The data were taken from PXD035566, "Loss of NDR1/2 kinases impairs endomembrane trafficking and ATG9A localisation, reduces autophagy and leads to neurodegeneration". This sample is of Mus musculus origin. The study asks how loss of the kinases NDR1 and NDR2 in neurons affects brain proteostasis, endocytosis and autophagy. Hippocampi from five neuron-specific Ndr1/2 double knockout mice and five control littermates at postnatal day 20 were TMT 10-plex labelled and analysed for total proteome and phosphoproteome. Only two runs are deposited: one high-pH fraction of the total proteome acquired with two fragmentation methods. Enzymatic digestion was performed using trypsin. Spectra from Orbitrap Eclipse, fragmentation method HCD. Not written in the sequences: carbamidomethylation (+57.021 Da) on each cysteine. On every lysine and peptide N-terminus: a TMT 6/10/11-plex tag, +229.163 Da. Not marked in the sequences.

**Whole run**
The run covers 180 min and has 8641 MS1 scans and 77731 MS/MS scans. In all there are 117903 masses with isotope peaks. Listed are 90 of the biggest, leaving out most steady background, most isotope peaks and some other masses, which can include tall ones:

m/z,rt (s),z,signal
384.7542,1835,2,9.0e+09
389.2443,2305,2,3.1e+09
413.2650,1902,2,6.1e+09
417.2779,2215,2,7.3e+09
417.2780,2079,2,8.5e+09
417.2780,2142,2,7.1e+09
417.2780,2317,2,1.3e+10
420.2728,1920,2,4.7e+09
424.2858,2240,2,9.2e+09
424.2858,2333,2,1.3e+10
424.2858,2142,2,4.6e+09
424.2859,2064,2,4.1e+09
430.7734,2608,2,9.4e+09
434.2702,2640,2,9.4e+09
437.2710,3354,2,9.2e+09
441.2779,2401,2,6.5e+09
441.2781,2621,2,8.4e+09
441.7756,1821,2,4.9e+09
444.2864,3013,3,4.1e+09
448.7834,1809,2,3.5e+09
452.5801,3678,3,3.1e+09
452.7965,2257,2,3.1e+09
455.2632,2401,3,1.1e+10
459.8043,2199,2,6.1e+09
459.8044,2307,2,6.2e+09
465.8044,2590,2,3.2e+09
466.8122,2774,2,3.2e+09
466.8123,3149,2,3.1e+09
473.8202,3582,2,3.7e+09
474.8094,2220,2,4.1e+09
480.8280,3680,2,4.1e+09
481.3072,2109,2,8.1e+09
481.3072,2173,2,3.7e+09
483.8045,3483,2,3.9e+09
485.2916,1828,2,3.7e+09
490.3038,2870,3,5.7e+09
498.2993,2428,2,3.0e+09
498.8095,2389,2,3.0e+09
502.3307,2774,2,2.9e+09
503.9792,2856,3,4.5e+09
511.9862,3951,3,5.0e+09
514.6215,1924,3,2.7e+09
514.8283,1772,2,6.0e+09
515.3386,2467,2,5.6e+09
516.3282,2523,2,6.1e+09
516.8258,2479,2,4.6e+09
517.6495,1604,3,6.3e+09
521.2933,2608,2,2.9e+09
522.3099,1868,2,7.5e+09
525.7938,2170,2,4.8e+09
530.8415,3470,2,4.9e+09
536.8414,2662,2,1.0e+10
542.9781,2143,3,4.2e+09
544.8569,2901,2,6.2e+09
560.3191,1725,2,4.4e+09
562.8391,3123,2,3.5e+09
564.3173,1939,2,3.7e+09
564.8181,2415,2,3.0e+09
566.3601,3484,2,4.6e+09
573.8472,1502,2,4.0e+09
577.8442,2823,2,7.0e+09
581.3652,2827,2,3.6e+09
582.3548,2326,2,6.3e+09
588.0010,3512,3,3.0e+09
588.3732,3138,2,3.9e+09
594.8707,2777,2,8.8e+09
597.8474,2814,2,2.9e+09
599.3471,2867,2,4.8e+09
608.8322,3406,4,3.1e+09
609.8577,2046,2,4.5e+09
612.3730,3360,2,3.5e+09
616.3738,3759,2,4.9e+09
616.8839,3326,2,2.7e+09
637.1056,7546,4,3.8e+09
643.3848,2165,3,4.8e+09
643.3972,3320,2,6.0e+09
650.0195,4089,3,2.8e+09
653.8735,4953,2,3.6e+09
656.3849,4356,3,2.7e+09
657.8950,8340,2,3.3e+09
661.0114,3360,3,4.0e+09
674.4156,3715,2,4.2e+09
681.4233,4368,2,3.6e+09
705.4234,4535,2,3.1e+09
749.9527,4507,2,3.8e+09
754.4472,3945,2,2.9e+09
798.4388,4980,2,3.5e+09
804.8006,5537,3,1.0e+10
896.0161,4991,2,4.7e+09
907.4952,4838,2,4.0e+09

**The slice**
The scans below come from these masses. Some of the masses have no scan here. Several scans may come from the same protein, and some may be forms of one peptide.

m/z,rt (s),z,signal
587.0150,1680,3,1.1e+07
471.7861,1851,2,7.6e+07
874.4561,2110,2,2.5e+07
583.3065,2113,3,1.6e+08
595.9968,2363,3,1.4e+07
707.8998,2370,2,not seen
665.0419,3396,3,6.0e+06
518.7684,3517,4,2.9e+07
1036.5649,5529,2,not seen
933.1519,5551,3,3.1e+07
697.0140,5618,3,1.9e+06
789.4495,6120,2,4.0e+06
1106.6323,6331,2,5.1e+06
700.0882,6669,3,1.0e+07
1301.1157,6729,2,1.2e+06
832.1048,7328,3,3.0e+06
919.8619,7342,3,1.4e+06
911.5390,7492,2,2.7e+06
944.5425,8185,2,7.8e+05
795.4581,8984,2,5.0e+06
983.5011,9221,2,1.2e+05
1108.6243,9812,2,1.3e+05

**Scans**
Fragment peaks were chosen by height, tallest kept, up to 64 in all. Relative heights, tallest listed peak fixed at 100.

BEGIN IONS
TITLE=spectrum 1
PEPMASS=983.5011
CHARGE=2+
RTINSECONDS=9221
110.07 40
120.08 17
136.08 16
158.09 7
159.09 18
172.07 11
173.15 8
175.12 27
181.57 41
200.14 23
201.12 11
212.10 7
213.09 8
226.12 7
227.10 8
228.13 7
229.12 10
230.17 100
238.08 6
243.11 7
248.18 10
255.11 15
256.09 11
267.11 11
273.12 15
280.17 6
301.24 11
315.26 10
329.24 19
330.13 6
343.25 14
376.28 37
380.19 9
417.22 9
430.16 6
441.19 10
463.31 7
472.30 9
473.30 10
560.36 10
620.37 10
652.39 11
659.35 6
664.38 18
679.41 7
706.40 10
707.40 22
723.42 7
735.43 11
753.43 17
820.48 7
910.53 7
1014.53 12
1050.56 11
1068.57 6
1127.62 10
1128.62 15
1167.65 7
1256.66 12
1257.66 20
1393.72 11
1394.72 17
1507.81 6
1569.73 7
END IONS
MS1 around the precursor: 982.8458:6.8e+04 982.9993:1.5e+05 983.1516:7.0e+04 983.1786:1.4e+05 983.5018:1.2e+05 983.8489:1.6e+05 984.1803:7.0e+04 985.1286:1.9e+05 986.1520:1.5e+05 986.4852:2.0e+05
Likeliest peptide: unknown
Seems to contain ions of: VPPETIDSVIVGNVMQSSSDAAYLAR (3+, m/z 983.51): 175.12 y1; 652.39 b4; 664.38 y6; 753.43 b5; 1068.57 b8; 1167.65 b9; 1569.73 y15

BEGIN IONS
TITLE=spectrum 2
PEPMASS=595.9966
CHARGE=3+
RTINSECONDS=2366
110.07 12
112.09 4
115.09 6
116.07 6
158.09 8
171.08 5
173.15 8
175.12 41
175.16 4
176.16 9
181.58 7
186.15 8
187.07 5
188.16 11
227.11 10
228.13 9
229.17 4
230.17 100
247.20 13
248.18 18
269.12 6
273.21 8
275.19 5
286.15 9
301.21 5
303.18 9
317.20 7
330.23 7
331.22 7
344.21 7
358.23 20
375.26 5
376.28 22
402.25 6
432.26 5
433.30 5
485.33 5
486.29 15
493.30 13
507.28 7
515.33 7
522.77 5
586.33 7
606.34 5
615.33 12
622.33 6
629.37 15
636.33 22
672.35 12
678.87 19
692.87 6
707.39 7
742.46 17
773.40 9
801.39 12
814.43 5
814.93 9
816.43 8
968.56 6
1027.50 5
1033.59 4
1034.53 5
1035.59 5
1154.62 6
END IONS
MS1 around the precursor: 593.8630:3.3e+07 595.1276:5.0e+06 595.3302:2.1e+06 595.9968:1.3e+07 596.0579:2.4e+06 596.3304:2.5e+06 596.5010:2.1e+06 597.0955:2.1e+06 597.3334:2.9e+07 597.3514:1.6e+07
Likeliest peptide: QQEGESRLNLVQR
Confidence: 99%
Fragment ions: 112.09 Imm-R-NH3; 158.09 y1-NH3; 175.12 y1; 230.17 tag ion; 286.15 y2-NH3; 303.18 y2; 330.23 a1; 358.23 b1; 402.25 y3; 486.29 b2; 493.30 y8++; 515.33 y4; 522.77 b7++; 586.33 y10++; 615.33 b3; 629.37 y5; 636.33 b9++; 672.35 b4; 692.87 b10++; 742.46 y6; 773.40 a5; 801.39 b5; 968.56 y8-NH3; 1027.50 b7-NH3; 1154.62 y10-NH3

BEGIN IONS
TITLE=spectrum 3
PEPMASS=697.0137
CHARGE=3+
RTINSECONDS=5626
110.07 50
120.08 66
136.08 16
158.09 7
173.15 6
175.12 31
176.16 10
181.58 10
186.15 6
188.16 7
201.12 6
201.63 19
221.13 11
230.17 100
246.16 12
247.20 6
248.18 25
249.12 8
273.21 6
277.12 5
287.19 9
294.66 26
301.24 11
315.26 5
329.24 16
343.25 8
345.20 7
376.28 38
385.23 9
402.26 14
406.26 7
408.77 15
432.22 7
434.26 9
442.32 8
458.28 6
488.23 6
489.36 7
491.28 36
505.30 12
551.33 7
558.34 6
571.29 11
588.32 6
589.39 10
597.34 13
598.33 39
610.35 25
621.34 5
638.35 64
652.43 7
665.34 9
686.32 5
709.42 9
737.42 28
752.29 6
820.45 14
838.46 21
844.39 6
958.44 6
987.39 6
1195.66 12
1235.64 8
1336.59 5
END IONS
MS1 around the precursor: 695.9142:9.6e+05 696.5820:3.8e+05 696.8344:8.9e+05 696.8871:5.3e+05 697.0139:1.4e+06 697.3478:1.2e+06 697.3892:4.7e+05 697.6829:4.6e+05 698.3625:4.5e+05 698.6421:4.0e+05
Likeliest peptide: GFGFVTFENSADADRAR
Confidence: 99%
Fragment ions: 120.08 Imm-F; 158.09 y1-NH3; 175.12 y1; 201.12 VT internal; 201.63 y3++; 221.13 TF-CO internal; 230.17 tag ion; 246.16 y2; 249.12 TF internal; 277.12 FE internal; 287.19 b1; 294.66 y5++; 385.23 y3-NH3; 402.26 y3; 406.26 a2; 434.26 b2; 488.23 y9++; 491.28 b3; 571.29 y5-NH3; 588.32 y5; 610.35 a4; 638.35 b4; 686.32 y6-NH3; 709.42 a5; 737.42 b5; 820.45 b6-H2O; 838.46 b6; 844.39 y8-NH3; 958.44 y9-NH3

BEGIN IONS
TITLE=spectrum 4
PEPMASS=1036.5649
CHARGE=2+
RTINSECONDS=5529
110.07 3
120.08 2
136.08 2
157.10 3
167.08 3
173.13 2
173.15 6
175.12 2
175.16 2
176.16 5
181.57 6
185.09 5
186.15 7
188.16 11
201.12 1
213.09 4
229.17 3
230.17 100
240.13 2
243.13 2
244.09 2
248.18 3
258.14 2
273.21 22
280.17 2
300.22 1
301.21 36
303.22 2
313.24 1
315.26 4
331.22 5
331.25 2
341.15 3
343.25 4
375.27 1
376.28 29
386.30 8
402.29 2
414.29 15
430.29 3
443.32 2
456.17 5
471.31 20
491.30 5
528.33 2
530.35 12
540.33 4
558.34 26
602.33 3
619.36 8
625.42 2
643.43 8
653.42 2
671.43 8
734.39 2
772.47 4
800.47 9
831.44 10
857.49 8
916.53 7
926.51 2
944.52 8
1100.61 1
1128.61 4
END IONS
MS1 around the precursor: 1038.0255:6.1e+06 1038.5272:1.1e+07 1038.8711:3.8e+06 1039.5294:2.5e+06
Likeliest peptide: ALGSLEGSPSLPDQDK
Confidence: 99%
Fragment ions: 157.10 SP-CO internal; 167.08 SP-H2O internal; 173.13 SL-CO internal; 185.09 SP internal; 201.12 SL internal; 213.09 PD internal; 230.17 tag ion; 240.13 LGS-H2O internal; 243.13 LE internal; 244.09 DQ internal; 258.14 LGS internal; 273.21 a1; 301.21 b1; 341.15 PDQ internal; 376.28 y1; 386.30 a2; 414.29 b2; 443.32 a3; 456.17 PDQD internal; 471.31 b3; 491.30 y2; 530.35 a4; 540.33 b4-H2O; 558.34 b4; 602.33 y3-NH3; 619.36 y3; 643.43 a5; 653.42 b5-H2O; 671.43 b5; 734.39 y4; 772.47 a6; 800.47 b6; 831.44 y5; 857.49 b7; 916.53 a8; 926.51 b8-H2O; 944.52 b8; 1100.61 a10; 1128.61 b10

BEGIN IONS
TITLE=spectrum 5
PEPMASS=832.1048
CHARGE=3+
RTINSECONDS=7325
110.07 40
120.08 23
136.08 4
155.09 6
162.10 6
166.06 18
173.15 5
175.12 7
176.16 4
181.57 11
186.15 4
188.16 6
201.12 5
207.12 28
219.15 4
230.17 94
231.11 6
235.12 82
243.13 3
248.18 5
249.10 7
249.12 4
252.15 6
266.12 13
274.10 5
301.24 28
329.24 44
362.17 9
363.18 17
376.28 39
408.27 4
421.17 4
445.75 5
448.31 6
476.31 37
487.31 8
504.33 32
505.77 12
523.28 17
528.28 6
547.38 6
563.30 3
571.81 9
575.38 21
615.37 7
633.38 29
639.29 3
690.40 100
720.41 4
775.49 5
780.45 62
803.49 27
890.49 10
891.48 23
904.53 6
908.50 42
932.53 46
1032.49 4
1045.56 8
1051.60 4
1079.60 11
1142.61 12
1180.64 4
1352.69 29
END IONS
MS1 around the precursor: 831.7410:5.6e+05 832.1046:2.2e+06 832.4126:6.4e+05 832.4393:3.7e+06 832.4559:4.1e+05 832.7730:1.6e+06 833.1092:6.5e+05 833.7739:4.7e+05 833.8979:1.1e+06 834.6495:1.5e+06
Likeliest peptide: VFVDIEFTGDPHQFEQK
Confidence: 99%
Fragment ions: 110.07 Imm-H; 120.08 Imm-F; 207.12 PH-CO internal; 230.17 tag ion; 231.11 FT-H2O internal; 235.12 PH internal; 243.13 IE internal; 249.12 FT internal; 266.12 HQ internal; 274.10 TGD internal; 301.24 a1; 329.24 b1; 362.17 FVD internal; 363.18 PHQ internal; 376.28 y1; 421.17 FTGD internal; 445.75 y5-H2O++; 448.31 a2; 476.31 b2; 487.31 y2-NH3; 504.33 y2; 523.28 y6++; 547.38 a3; 563.30 y7-NH3++; 571.81 y7++; 575.38 b3; 615.37 y3-H2O; 633.38 y3; 639.29 PHQFE internal; 690.40 b4; 775.49 a5; 780.45 y4; 803.49 b5; 890.49 y5-H2O; 891.48 y5-NH3; 904.53 a6; 908.50 y5; 932.53 b6; 1045.56 y6; 1051.60 a7; 1079.60 b7; 1142.61 y7; 1180.64 b8; 1352.69 b10

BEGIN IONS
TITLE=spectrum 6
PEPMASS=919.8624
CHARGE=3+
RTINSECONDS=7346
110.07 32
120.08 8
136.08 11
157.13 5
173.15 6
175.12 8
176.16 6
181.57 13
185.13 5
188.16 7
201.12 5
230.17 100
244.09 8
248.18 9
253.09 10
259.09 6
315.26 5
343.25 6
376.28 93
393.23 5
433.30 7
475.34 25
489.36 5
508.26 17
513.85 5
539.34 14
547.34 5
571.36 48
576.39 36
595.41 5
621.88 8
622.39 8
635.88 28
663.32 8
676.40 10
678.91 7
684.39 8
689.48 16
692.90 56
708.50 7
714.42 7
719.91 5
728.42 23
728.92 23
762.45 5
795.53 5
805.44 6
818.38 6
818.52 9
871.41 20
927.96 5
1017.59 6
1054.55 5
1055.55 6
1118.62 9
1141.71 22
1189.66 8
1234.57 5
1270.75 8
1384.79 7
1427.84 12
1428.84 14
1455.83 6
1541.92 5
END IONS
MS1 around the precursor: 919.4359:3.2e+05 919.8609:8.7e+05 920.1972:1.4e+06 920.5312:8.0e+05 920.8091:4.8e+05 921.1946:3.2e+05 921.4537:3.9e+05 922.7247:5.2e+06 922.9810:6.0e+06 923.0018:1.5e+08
Likeliest peptide: IRLISLTDENALAGNEELTVK
Confidence: 99%
Fragment ions: 157.13 AL-CO internal; 185.13 AL internal; 201.12 IS internal; 230.17 tag ion; 244.09 EN internal; 259.09 EE internal; 315.26 a1; 343.25 b1; 376.28 y1; 475.34 y2; 513.85 b7++; 571.36 b8++; 576.39 y3; 595.41 b3-NH3; 635.88 b9++; 684.39 b10-NH3++; 689.48 y4; 692.90 b10++; 708.50 b4-NH3; 719.91 b11-NH3++; 728.42 b11++; 728.92 b11++ M+1; 795.53 b5-NH3; 818.52 y5; 1118.62 y8; 1141.71 b8; 1189.66 y9; 1270.75 b9; 1384.79 b10; 1427.84 a11; 1428.84 a11 M+1; 1455.83 b11

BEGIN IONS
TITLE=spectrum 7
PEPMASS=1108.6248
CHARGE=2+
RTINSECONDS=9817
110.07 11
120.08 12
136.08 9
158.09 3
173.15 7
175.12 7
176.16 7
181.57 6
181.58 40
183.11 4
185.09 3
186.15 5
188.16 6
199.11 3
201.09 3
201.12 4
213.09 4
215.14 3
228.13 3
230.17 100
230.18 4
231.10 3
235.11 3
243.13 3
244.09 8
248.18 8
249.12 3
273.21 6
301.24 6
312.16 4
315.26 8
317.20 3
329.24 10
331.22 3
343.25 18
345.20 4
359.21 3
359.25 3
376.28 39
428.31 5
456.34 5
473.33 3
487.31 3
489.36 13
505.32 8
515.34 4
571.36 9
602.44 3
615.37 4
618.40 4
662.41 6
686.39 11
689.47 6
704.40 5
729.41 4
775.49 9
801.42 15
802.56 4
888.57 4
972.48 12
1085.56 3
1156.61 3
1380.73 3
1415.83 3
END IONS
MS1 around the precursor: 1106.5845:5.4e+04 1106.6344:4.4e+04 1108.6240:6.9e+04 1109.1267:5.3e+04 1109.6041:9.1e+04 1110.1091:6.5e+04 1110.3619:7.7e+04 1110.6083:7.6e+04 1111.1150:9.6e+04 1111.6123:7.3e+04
Likeliest peptide: LLDDN[Deamidated]GNIAEELSILK
Confidence: 99%
Fragment ions: 230.17 tag ion; 315.26 a1; 343.25 b1; 359.25 y1-NH3; 376.28 y1; 456.34 b2; 489.36 y2; 571.36 b3; 602.44 y3; 686.39 b4; 689.47 y4; 801.42 b5; 802.56 y5; 972.48 b7; 1085.56 b8; 1156.61 b9; 1415.83 y11

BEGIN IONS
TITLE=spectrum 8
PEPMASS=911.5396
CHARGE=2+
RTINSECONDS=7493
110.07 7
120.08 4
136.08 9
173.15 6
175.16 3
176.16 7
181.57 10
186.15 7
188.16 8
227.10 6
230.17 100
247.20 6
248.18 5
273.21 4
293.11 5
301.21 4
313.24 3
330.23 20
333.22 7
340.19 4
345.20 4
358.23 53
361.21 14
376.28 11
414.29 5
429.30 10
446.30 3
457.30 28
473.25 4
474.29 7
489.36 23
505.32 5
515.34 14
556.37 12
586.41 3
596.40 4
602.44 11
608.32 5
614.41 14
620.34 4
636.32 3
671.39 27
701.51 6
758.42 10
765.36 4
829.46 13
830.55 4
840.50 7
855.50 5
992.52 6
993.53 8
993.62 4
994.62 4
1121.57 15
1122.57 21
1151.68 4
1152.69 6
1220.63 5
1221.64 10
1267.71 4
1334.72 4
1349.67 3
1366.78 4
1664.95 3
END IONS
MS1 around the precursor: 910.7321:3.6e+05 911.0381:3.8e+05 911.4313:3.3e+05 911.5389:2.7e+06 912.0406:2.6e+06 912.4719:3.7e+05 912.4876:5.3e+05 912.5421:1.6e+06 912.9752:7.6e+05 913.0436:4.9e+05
Likeliest peptide: QVVDSAYEVIKL
Confidence: 99%
Fragment ions: 136.08 Imm-Y; 230.17 tag ion; 293.11 YE internal; 330.23 a1; 358.23 b1; 429.30 a2; 457.30 b2; 489.36 y2; 556.37 b3; 602.44 y3; 671.39 b4; 701.51 y4; 758.42 b5; 829.46 b6; 830.55 y5; 992.52 b7; 993.62 y6; 994.62 y6 M+1; 1121.57 b8; 1122.57 b8 M+1; 1151.68 y8; 1220.63 b9

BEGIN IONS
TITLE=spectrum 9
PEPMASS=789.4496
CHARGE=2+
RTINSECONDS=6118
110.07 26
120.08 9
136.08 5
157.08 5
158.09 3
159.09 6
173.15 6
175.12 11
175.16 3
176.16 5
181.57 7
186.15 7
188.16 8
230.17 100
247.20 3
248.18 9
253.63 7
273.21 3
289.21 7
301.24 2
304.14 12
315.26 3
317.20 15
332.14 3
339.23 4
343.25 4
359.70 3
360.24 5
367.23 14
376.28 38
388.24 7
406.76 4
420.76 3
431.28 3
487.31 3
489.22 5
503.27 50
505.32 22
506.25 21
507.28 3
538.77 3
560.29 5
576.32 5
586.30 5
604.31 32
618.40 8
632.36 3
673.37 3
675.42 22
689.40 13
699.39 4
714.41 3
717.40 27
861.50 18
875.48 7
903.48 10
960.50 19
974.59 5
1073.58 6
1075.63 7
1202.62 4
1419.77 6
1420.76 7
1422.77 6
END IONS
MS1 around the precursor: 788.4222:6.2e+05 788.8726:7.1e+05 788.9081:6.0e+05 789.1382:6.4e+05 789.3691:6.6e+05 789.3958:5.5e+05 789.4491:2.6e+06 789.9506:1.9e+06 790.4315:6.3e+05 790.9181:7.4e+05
Likeliest peptide: SADTLWGIQ[Deamidated]K
Confidence: 99%
Fragment ions: 159.09 Imm-W; 230.17 tag ion; 289.21 a1; 317.20 b1; 360.24 a2; 376.28 y1; 388.24 b2; 487.31 y2-H2O; 503.27 b3; 505.32 y2; 576.32 a4; 586.30 b4-H2O; 604.31 b4; 618.40 y3; 675.42 y4; 689.40 a5; 699.39 b5-H2O; 717.40 b5; 861.50 y5; 875.48 a6; 903.48 b6; 960.50 b7; 974.59 y6; 1073.58 b8; 1075.63 y7; 1202.62 b9

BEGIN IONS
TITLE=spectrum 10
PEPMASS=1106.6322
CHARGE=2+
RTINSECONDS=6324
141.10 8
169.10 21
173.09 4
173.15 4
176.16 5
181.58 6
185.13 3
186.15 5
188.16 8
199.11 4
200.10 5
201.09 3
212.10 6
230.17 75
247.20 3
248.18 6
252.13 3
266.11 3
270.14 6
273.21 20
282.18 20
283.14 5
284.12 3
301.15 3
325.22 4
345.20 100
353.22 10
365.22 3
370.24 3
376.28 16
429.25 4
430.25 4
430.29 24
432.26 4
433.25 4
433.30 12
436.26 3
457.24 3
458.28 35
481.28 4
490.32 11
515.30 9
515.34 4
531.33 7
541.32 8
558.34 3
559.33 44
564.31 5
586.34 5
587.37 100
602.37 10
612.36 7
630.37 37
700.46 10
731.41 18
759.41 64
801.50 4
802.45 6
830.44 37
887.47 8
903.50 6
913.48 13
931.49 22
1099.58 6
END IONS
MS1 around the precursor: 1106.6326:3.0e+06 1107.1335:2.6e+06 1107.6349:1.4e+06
Likeliest peptide: DITAEATPALAQTLPGGK
Confidence: 99%
Fragment ions: 141.10 PA-CO internal; 169.10 PA internal; 173.09 TA internal; 185.13 AL internal; 199.11 TP internal; 200.10 AQ internal; 201.09 AE internal; 212.10 PGG internal; 230.17 tag ion; 252.13 ATP-H2O internal; 270.14 ATP internal; 282.18 PAL internal; 283.14 AQT-H2O internal; 301.15 AQT internal; 345.20 b1; 353.22 PALA internal; 376.28 y1; 430.29 a2; 433.30 y2; 458.28 b2; 481.28 PALAQ internal; 490.32 y3; 531.33 a3; 541.32 b3-H2O; 559.33 b3; 587.37 y4; 602.37 a4; 612.36 b4-H2O; 630.37 b4; 700.46 y5; 731.41 a5; 759.41 b5; 801.50 y6; 802.45 a6; 830.44 b6; 903.50 a7; 913.48 b7-H2O; 931.49 b7; 1099.58 b9

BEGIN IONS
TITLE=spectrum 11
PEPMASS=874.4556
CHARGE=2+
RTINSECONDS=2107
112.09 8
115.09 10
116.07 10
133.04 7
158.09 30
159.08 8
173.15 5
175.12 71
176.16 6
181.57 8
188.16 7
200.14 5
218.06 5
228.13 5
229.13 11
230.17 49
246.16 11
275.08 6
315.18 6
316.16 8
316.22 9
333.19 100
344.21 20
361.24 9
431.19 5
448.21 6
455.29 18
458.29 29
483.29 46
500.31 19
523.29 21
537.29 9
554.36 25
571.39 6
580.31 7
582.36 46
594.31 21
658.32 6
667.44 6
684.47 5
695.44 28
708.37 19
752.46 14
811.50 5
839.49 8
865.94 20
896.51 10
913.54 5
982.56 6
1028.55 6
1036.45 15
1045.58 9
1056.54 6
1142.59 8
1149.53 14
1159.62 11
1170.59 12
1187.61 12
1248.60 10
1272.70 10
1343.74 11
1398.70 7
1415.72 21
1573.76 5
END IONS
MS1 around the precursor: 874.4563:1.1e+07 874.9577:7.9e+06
Likeliest peptide: NRVIGSGCNLDSAR
Confidence: 99%
Fragment ions: 112.09 Imm-R-NH3; 133.04 Imm-C(cam); 158.09 y1-NH3; 159.08 SA internal; 175.12 y1; 200.14 NL-CO internal; 218.06 GC internal; 228.13 NL internal; 229.13 y2-NH3; 230.17 tag ion; 246.16 y2; 275.08 CN internal; 315.18 y3-H2O; 316.16 y3-NH3; 316.22 a1; 333.19 y3; 344.21 b1; 431.19 y4-NH3; 448.21 y4; 483.29 b2-NH3; 500.31 b2; 537.29 b8++; 571.39 a3; 582.36 b3-NH3; 594.31 b9++; 658.32 y6-NH3; 695.44 b4-NH3; 708.37 b11++; 752.46 b5-NH3; 839.49 b6-NH3; 865.94 parent-NH3++; 896.51 b7-NH3; 913.54 b7; 1036.45 y10; 1056.54 b8-NH3; 1149.53 y11; 1159.62 a9; 1170.59 b9-NH3; 1187.61 b9; 1248.60 y12; 1398.70 b11-NH3; 1415.72 b11

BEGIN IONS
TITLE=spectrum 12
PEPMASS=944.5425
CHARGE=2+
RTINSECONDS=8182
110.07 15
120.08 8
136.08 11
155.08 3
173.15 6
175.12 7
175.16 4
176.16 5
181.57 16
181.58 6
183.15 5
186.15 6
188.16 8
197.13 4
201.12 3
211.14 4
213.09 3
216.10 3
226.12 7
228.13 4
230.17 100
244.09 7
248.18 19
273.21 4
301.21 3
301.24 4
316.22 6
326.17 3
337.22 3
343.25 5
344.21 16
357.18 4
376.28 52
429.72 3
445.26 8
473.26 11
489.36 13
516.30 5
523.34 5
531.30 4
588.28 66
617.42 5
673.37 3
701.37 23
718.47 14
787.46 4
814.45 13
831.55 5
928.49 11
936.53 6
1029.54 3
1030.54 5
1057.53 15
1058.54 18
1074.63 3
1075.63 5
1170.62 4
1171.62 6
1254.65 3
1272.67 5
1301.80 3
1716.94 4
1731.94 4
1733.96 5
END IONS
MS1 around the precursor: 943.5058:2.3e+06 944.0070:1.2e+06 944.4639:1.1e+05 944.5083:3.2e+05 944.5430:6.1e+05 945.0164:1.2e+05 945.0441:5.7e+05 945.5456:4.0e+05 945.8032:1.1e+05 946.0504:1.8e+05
Likeliest peptide: NEDLLNEITQLK
Confidence: 99%
Fragment ions: 216.10 NE-CO internal; 228.13 LN internal; 230.17 tag ion; 244.09 NE internal; 316.22 a1; 344.21 b1; 357.18 LNE internal; 376.28 y1; 445.26 a2; 473.26 b2; 489.36 y2; 588.28 b3; 617.42 y3; 673.37 a4; 701.37 b4; 718.47 y4; 814.45 b5; 831.55 y5; 928.49 b6; 1029.54 a7; 1057.53 b7; 1058.54 b7 M+1; 1074.63 y7; 1170.62 b8

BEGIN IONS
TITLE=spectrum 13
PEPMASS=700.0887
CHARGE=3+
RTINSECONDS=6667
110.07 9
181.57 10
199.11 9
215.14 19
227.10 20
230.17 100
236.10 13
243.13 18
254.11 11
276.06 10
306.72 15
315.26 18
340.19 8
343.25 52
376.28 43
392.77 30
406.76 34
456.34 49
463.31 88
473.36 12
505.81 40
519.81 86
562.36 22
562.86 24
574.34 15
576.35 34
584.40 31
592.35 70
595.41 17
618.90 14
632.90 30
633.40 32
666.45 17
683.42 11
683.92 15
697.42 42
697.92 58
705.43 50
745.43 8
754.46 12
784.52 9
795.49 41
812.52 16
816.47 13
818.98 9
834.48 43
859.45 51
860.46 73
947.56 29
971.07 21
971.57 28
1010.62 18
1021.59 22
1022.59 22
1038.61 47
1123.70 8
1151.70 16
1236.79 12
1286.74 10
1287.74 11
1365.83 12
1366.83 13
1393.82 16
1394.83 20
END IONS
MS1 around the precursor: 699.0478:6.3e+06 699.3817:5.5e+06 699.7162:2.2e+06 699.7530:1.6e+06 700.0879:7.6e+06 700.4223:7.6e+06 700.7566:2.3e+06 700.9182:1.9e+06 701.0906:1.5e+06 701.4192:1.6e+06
Likeliest peptide: ILRAEPEILELESK
Confidence: 99%
Fragment ions: 199.11 EP-CO internal; 215.14 EI-CO internal; 227.10 EP internal; 230.17 tag ion; 243.13 EI internal; 306.72 b3++; 315.26 a1; 340.19 PEI internal; 343.25 b1; 376.28 y1; 406.76 b5++; 456.34 b2; 463.31 y2; 519.81 b7++; 574.34 y3-H2O; 576.35 b8++; 592.35 y3; 595.41 b3-NH3; 632.90 b9++; 633.40 b9++ M+1; 666.45 b4-NH3; 697.42 b10++; 697.92 b10++ M+1; 705.43 y4; 784.52 a5; 795.49 b5-NH3; 812.52 b5; 816.47 y5-H2O; 834.48 y5; 947.56 y6; 1010.62 a7; 1021.59 b7-NH3; 1022.59 b7-NH3 M+1; 1038.61 b7; 1123.70 a8; 1151.70 b8; 1286.74 y9; 1287.74 y9 M+1; 1365.83 a10; 1366.83 a10 M+1; 1393.82 b10; 1394.83 b10 M+1

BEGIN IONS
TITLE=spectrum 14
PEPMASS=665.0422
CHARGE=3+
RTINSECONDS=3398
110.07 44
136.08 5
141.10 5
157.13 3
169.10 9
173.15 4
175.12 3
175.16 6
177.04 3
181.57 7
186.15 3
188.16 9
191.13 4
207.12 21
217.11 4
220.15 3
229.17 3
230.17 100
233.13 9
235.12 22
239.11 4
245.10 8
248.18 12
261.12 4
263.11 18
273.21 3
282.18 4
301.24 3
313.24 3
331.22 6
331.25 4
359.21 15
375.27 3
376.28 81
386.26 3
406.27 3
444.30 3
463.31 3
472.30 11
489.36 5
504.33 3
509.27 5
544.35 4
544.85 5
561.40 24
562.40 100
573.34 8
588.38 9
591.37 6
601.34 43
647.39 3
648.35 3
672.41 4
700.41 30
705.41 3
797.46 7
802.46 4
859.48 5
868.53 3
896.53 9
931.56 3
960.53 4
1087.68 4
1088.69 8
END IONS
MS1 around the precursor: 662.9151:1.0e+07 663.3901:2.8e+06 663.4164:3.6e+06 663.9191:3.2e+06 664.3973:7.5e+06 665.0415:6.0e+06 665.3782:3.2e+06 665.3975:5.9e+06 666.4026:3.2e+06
Likeliest peptide: ELEVPVHTGPNSQK
Confidence: 99%
Fragment ions: 110.07 Imm-H; 230.17 tag ion; 331.22 a1; 359.21 b1; 376.28 y1; 444.30 a2; 472.30 b2; 504.33 y2; 573.34 a3; 591.37 y3; 601.34 b3; 672.41 a4; 700.41 b4; 705.41 y4; 797.46 b5; 802.46 y5; 859.48 y6; 868.53 a6; 896.53 b6; 960.53 y7

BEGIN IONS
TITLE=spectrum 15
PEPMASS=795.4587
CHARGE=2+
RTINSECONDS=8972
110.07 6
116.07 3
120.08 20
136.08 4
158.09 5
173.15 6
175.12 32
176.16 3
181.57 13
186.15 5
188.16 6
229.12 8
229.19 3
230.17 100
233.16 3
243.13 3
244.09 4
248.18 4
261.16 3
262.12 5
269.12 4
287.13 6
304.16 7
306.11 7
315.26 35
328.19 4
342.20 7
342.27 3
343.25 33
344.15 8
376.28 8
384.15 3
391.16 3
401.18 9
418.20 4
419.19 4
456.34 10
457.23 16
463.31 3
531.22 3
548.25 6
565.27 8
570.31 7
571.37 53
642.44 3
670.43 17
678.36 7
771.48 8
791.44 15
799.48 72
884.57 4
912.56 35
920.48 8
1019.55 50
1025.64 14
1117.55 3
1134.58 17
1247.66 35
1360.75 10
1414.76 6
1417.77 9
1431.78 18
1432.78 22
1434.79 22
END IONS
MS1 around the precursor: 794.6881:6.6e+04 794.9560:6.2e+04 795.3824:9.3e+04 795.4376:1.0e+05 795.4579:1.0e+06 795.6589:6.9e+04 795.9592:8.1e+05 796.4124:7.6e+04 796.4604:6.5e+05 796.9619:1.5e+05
Likeliest peptide: ILDVEIIFNER
Confidence: 99%
Fragment ions: 120.08 Imm-F; 158.09 y1-NH3; 175.12 y1; 229.12 LD internal; 230.17 tag ion; 233.16 IF-CO internal; 243.13 EI internal; 244.09 NE internal; 261.16 IF internal; 262.12 FN internal; 287.13 y2-NH3; 304.16 y2; 315.26 a1; 328.19 LDV internal; 342.20 VEI internal; 343.25 b1; 344.15 DVE internal; 391.16 FNE internal; 401.18 y3-NH3; 418.20 y3; 456.34 b2; 457.23 LDVE internal; 548.25 y4-NH3; 565.27 y4; 571.37 b3; 642.44 a4; 670.43 b4; 678.36 y5; 771.48 a5; 791.44 y6; 799.48 b5; 884.57 a6; 912.56 b6; 920.48 y7; 1019.55 y8; 1025.64 b7; 1117.55 y9-NH3; 1134.58 y9; 1247.66 y10

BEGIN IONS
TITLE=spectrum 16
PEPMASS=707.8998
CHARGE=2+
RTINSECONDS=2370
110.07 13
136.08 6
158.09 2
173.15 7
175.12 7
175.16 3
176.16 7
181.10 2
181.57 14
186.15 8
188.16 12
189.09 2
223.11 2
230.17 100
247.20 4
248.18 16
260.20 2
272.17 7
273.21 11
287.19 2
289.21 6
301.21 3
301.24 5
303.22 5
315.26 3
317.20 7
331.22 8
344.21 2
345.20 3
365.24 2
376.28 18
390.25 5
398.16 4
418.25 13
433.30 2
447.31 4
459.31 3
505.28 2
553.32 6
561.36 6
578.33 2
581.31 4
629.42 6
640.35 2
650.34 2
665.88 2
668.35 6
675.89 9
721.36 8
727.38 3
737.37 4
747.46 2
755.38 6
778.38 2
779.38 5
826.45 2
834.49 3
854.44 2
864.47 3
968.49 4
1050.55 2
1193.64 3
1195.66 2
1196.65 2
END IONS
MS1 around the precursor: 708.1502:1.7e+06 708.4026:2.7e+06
Likeliest peptide: TSYSSVNAK
Confidence: 99%
Fragment ions: 136.08 Imm-Y; 230.17 tag ion; 303.22 a1; 331.22 b1; 376.28 y1; 390.25 a2; 418.25 b2; 447.31 y2; 553.32 a3; 561.36 y3; 581.31 b3; 640.35 a4; 650.34 b4-H2O; 668.35 b4; 727.38 a5; 737.37 b5-H2O; 747.46 y5; 755.38 b5; 826.45 a6; 834.49 y6; 854.44 b6; 968.49 b7

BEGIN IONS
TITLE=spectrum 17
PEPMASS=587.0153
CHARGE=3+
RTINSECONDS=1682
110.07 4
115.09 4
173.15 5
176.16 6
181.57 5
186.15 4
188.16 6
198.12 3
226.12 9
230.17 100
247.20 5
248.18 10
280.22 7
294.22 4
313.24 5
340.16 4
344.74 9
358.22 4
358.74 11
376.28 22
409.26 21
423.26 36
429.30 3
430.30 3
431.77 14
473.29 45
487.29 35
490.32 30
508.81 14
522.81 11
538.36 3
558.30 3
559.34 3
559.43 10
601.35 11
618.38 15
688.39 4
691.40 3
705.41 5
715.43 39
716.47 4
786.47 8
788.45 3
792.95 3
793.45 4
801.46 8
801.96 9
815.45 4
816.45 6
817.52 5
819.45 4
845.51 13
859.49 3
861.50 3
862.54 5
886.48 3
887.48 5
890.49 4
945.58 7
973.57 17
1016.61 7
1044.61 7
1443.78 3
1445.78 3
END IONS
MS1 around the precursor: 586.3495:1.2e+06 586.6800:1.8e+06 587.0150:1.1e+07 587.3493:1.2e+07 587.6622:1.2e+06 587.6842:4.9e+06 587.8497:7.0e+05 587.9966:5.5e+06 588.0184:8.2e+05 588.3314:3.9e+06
Likeliest peptide: KEEQAPQNK
Confidence: 99%
Fragment ions: 198.12 PQ-CO internal; 226.12 PQ internal; 230.17 tag ion; 294.22 b1++; 340.16 PQN internal; 358.22 y4++; 358.74 b2++; 376.28 y1; 423.26 b3++; 473.29 y2-NH3; 487.29 b4++; 490.32 y2; 522.81 b5++; 559.43 a1; 601.35 y3-NH3; 618.38 y3; 715.43 y4; 716.47 b2; 786.47 y5; 817.52 a3; 845.51 b3; 945.58 a4; 973.57 b4; 1016.61 a5; 1044.61 b5

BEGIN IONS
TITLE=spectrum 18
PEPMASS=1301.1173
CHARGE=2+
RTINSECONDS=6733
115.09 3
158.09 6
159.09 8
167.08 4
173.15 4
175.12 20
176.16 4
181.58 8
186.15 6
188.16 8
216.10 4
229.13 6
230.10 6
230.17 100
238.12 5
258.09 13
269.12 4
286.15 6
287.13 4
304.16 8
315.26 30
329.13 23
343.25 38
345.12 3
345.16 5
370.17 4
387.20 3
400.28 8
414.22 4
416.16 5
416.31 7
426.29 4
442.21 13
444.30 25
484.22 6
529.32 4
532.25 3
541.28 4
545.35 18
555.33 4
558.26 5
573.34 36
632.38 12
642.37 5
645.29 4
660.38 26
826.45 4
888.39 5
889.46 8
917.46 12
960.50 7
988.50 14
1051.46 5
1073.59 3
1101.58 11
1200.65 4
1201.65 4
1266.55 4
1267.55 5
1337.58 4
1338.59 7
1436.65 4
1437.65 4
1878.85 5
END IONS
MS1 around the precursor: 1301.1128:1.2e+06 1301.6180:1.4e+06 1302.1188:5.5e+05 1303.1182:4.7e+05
Likeliest peptide: LTESPCALVASQYGWSGNM[Oxidation]ER
Confidence: 99%
Fragment ions: 158.09 y1-NH3; 159.09 Imm-W; 175.12 y1; 216.10 SQ internal; 230.10 PC-CO internal; 230.17 tag ion; 258.09 PC internal; 286.15 y2-H2O; 287.13 y2-NH3; 304.16 y2; 315.26 a1; 329.13 PCA internal; 343.25 b1; 345.12 SPC internal; 345.16 CAL internal; 387.20 y3-CH4SO; 416.16 SPCA internal; 416.31 a2; 426.29 b2-H2O; 442.21 PCAL internal; 444.30 b2; 541.28 PCALV internal; 545.35 a3; 555.33 b3-H2O; 558.26 y5-CH4SO; 573.34 b3; 632.38 a4; 642.37 b4-H2O; 645.29 y6-CH4SO; 660.38 b4; 888.39 y8-CH4SO; 889.46 a6; 917.46 b6; 960.50 a7; 988.50 b7; 1051.46 y9-CH4SO; 1073.59 a8; 1101.58 b8; 1200.65 b9; 1201.65 b9 M+1; 1266.55 y11-CH4SO; 1267.55 y11-CH4SO M+1; 1337.58 y12-CH4SO; 1436.65 y13-CH4SO; 1437.65 y13-CH4SO M+1

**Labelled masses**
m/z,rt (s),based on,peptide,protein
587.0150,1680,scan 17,KEEQAPQNK,Ldha
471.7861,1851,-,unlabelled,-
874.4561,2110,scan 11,NRVIGSGCNLDSAR,Ldha
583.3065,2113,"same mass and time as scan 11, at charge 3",NRVIGSGCNLDSAR,Ldha
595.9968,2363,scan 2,QQEGESRLNLVQR,Ldha (or a close relative)
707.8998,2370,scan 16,TSYSSVNAK,Ccser2
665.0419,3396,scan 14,ELEVPVHTGPNSQK,Akap12
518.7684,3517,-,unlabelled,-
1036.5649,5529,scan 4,ALGSLEGSPSLPDQDK,Akap12
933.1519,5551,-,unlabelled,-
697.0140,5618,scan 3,GFGFVTFENSADADRAR,Rbfox1 (or a close relative)
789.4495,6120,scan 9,SADTLWGIQ[Deamidated]K,Ldha
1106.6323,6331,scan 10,DITAEATPALAQTLPGGK,Akap12
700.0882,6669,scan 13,ILRAEPEILELESK,Akap12
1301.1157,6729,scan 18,LTESPCALVASQYGWSGNM[Oxidation]ER,Hsp90b1
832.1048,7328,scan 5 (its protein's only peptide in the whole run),VFVDIEFTGDPHQFEQK,Ube4a (rests on one peptide)
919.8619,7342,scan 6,IRLISLTDENALAGNEELTVK,Hsp90b1
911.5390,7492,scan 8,QVVDSAYEVIKL,Ldha
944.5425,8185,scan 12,NEDLLNEITQLK,Ccser2
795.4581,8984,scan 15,ILDVEIIFNER,Rbfox1 (or a close relative)
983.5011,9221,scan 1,unlabelled,-
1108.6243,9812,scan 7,LLDDN[Deamidated]GNIAEELSILK,Selenof

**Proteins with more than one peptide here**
- Scans 2, 8, 9, 11 and 17: 5 peptides of L-lactate dehydrogenase A chain (Ldha, P06151). These scans cover residues 14-22, 100-112, 156-169, 233-244 and 319-328 of its 332 residues. 1 of the peptides could also come from a close relative.
- Scans 3 and 15: 2 peptides of RNA binding protein fox-1 homolog 1 (Rbfox1, Q9JJ43). These scans cover residues 142-152 and 156-172 of its 396 residues. Each could also come from a close relative.
- Scans 4, 10, 13 and 14: 4 peptides of A-kinase anchor protein 12 (Akap12, Q9WTQ5). These scans cover residues 920-937, 1251-1264, 1348-1363 and 1492-1505 of its 1684 residues.
- Scans 6 and 18: 2 peptides of Endoplasmin (Hsp90b1, P08113). These scans cover residues 115-135 and 640-660 of its 802 residues.
- Scans 12 and 16: 2 peptides of Serine-rich coiled-coil domain-containing protein 2 (Ccser2, Q3UHI0). These scans cover residues 161-169 and 716-727 of its 833 residues.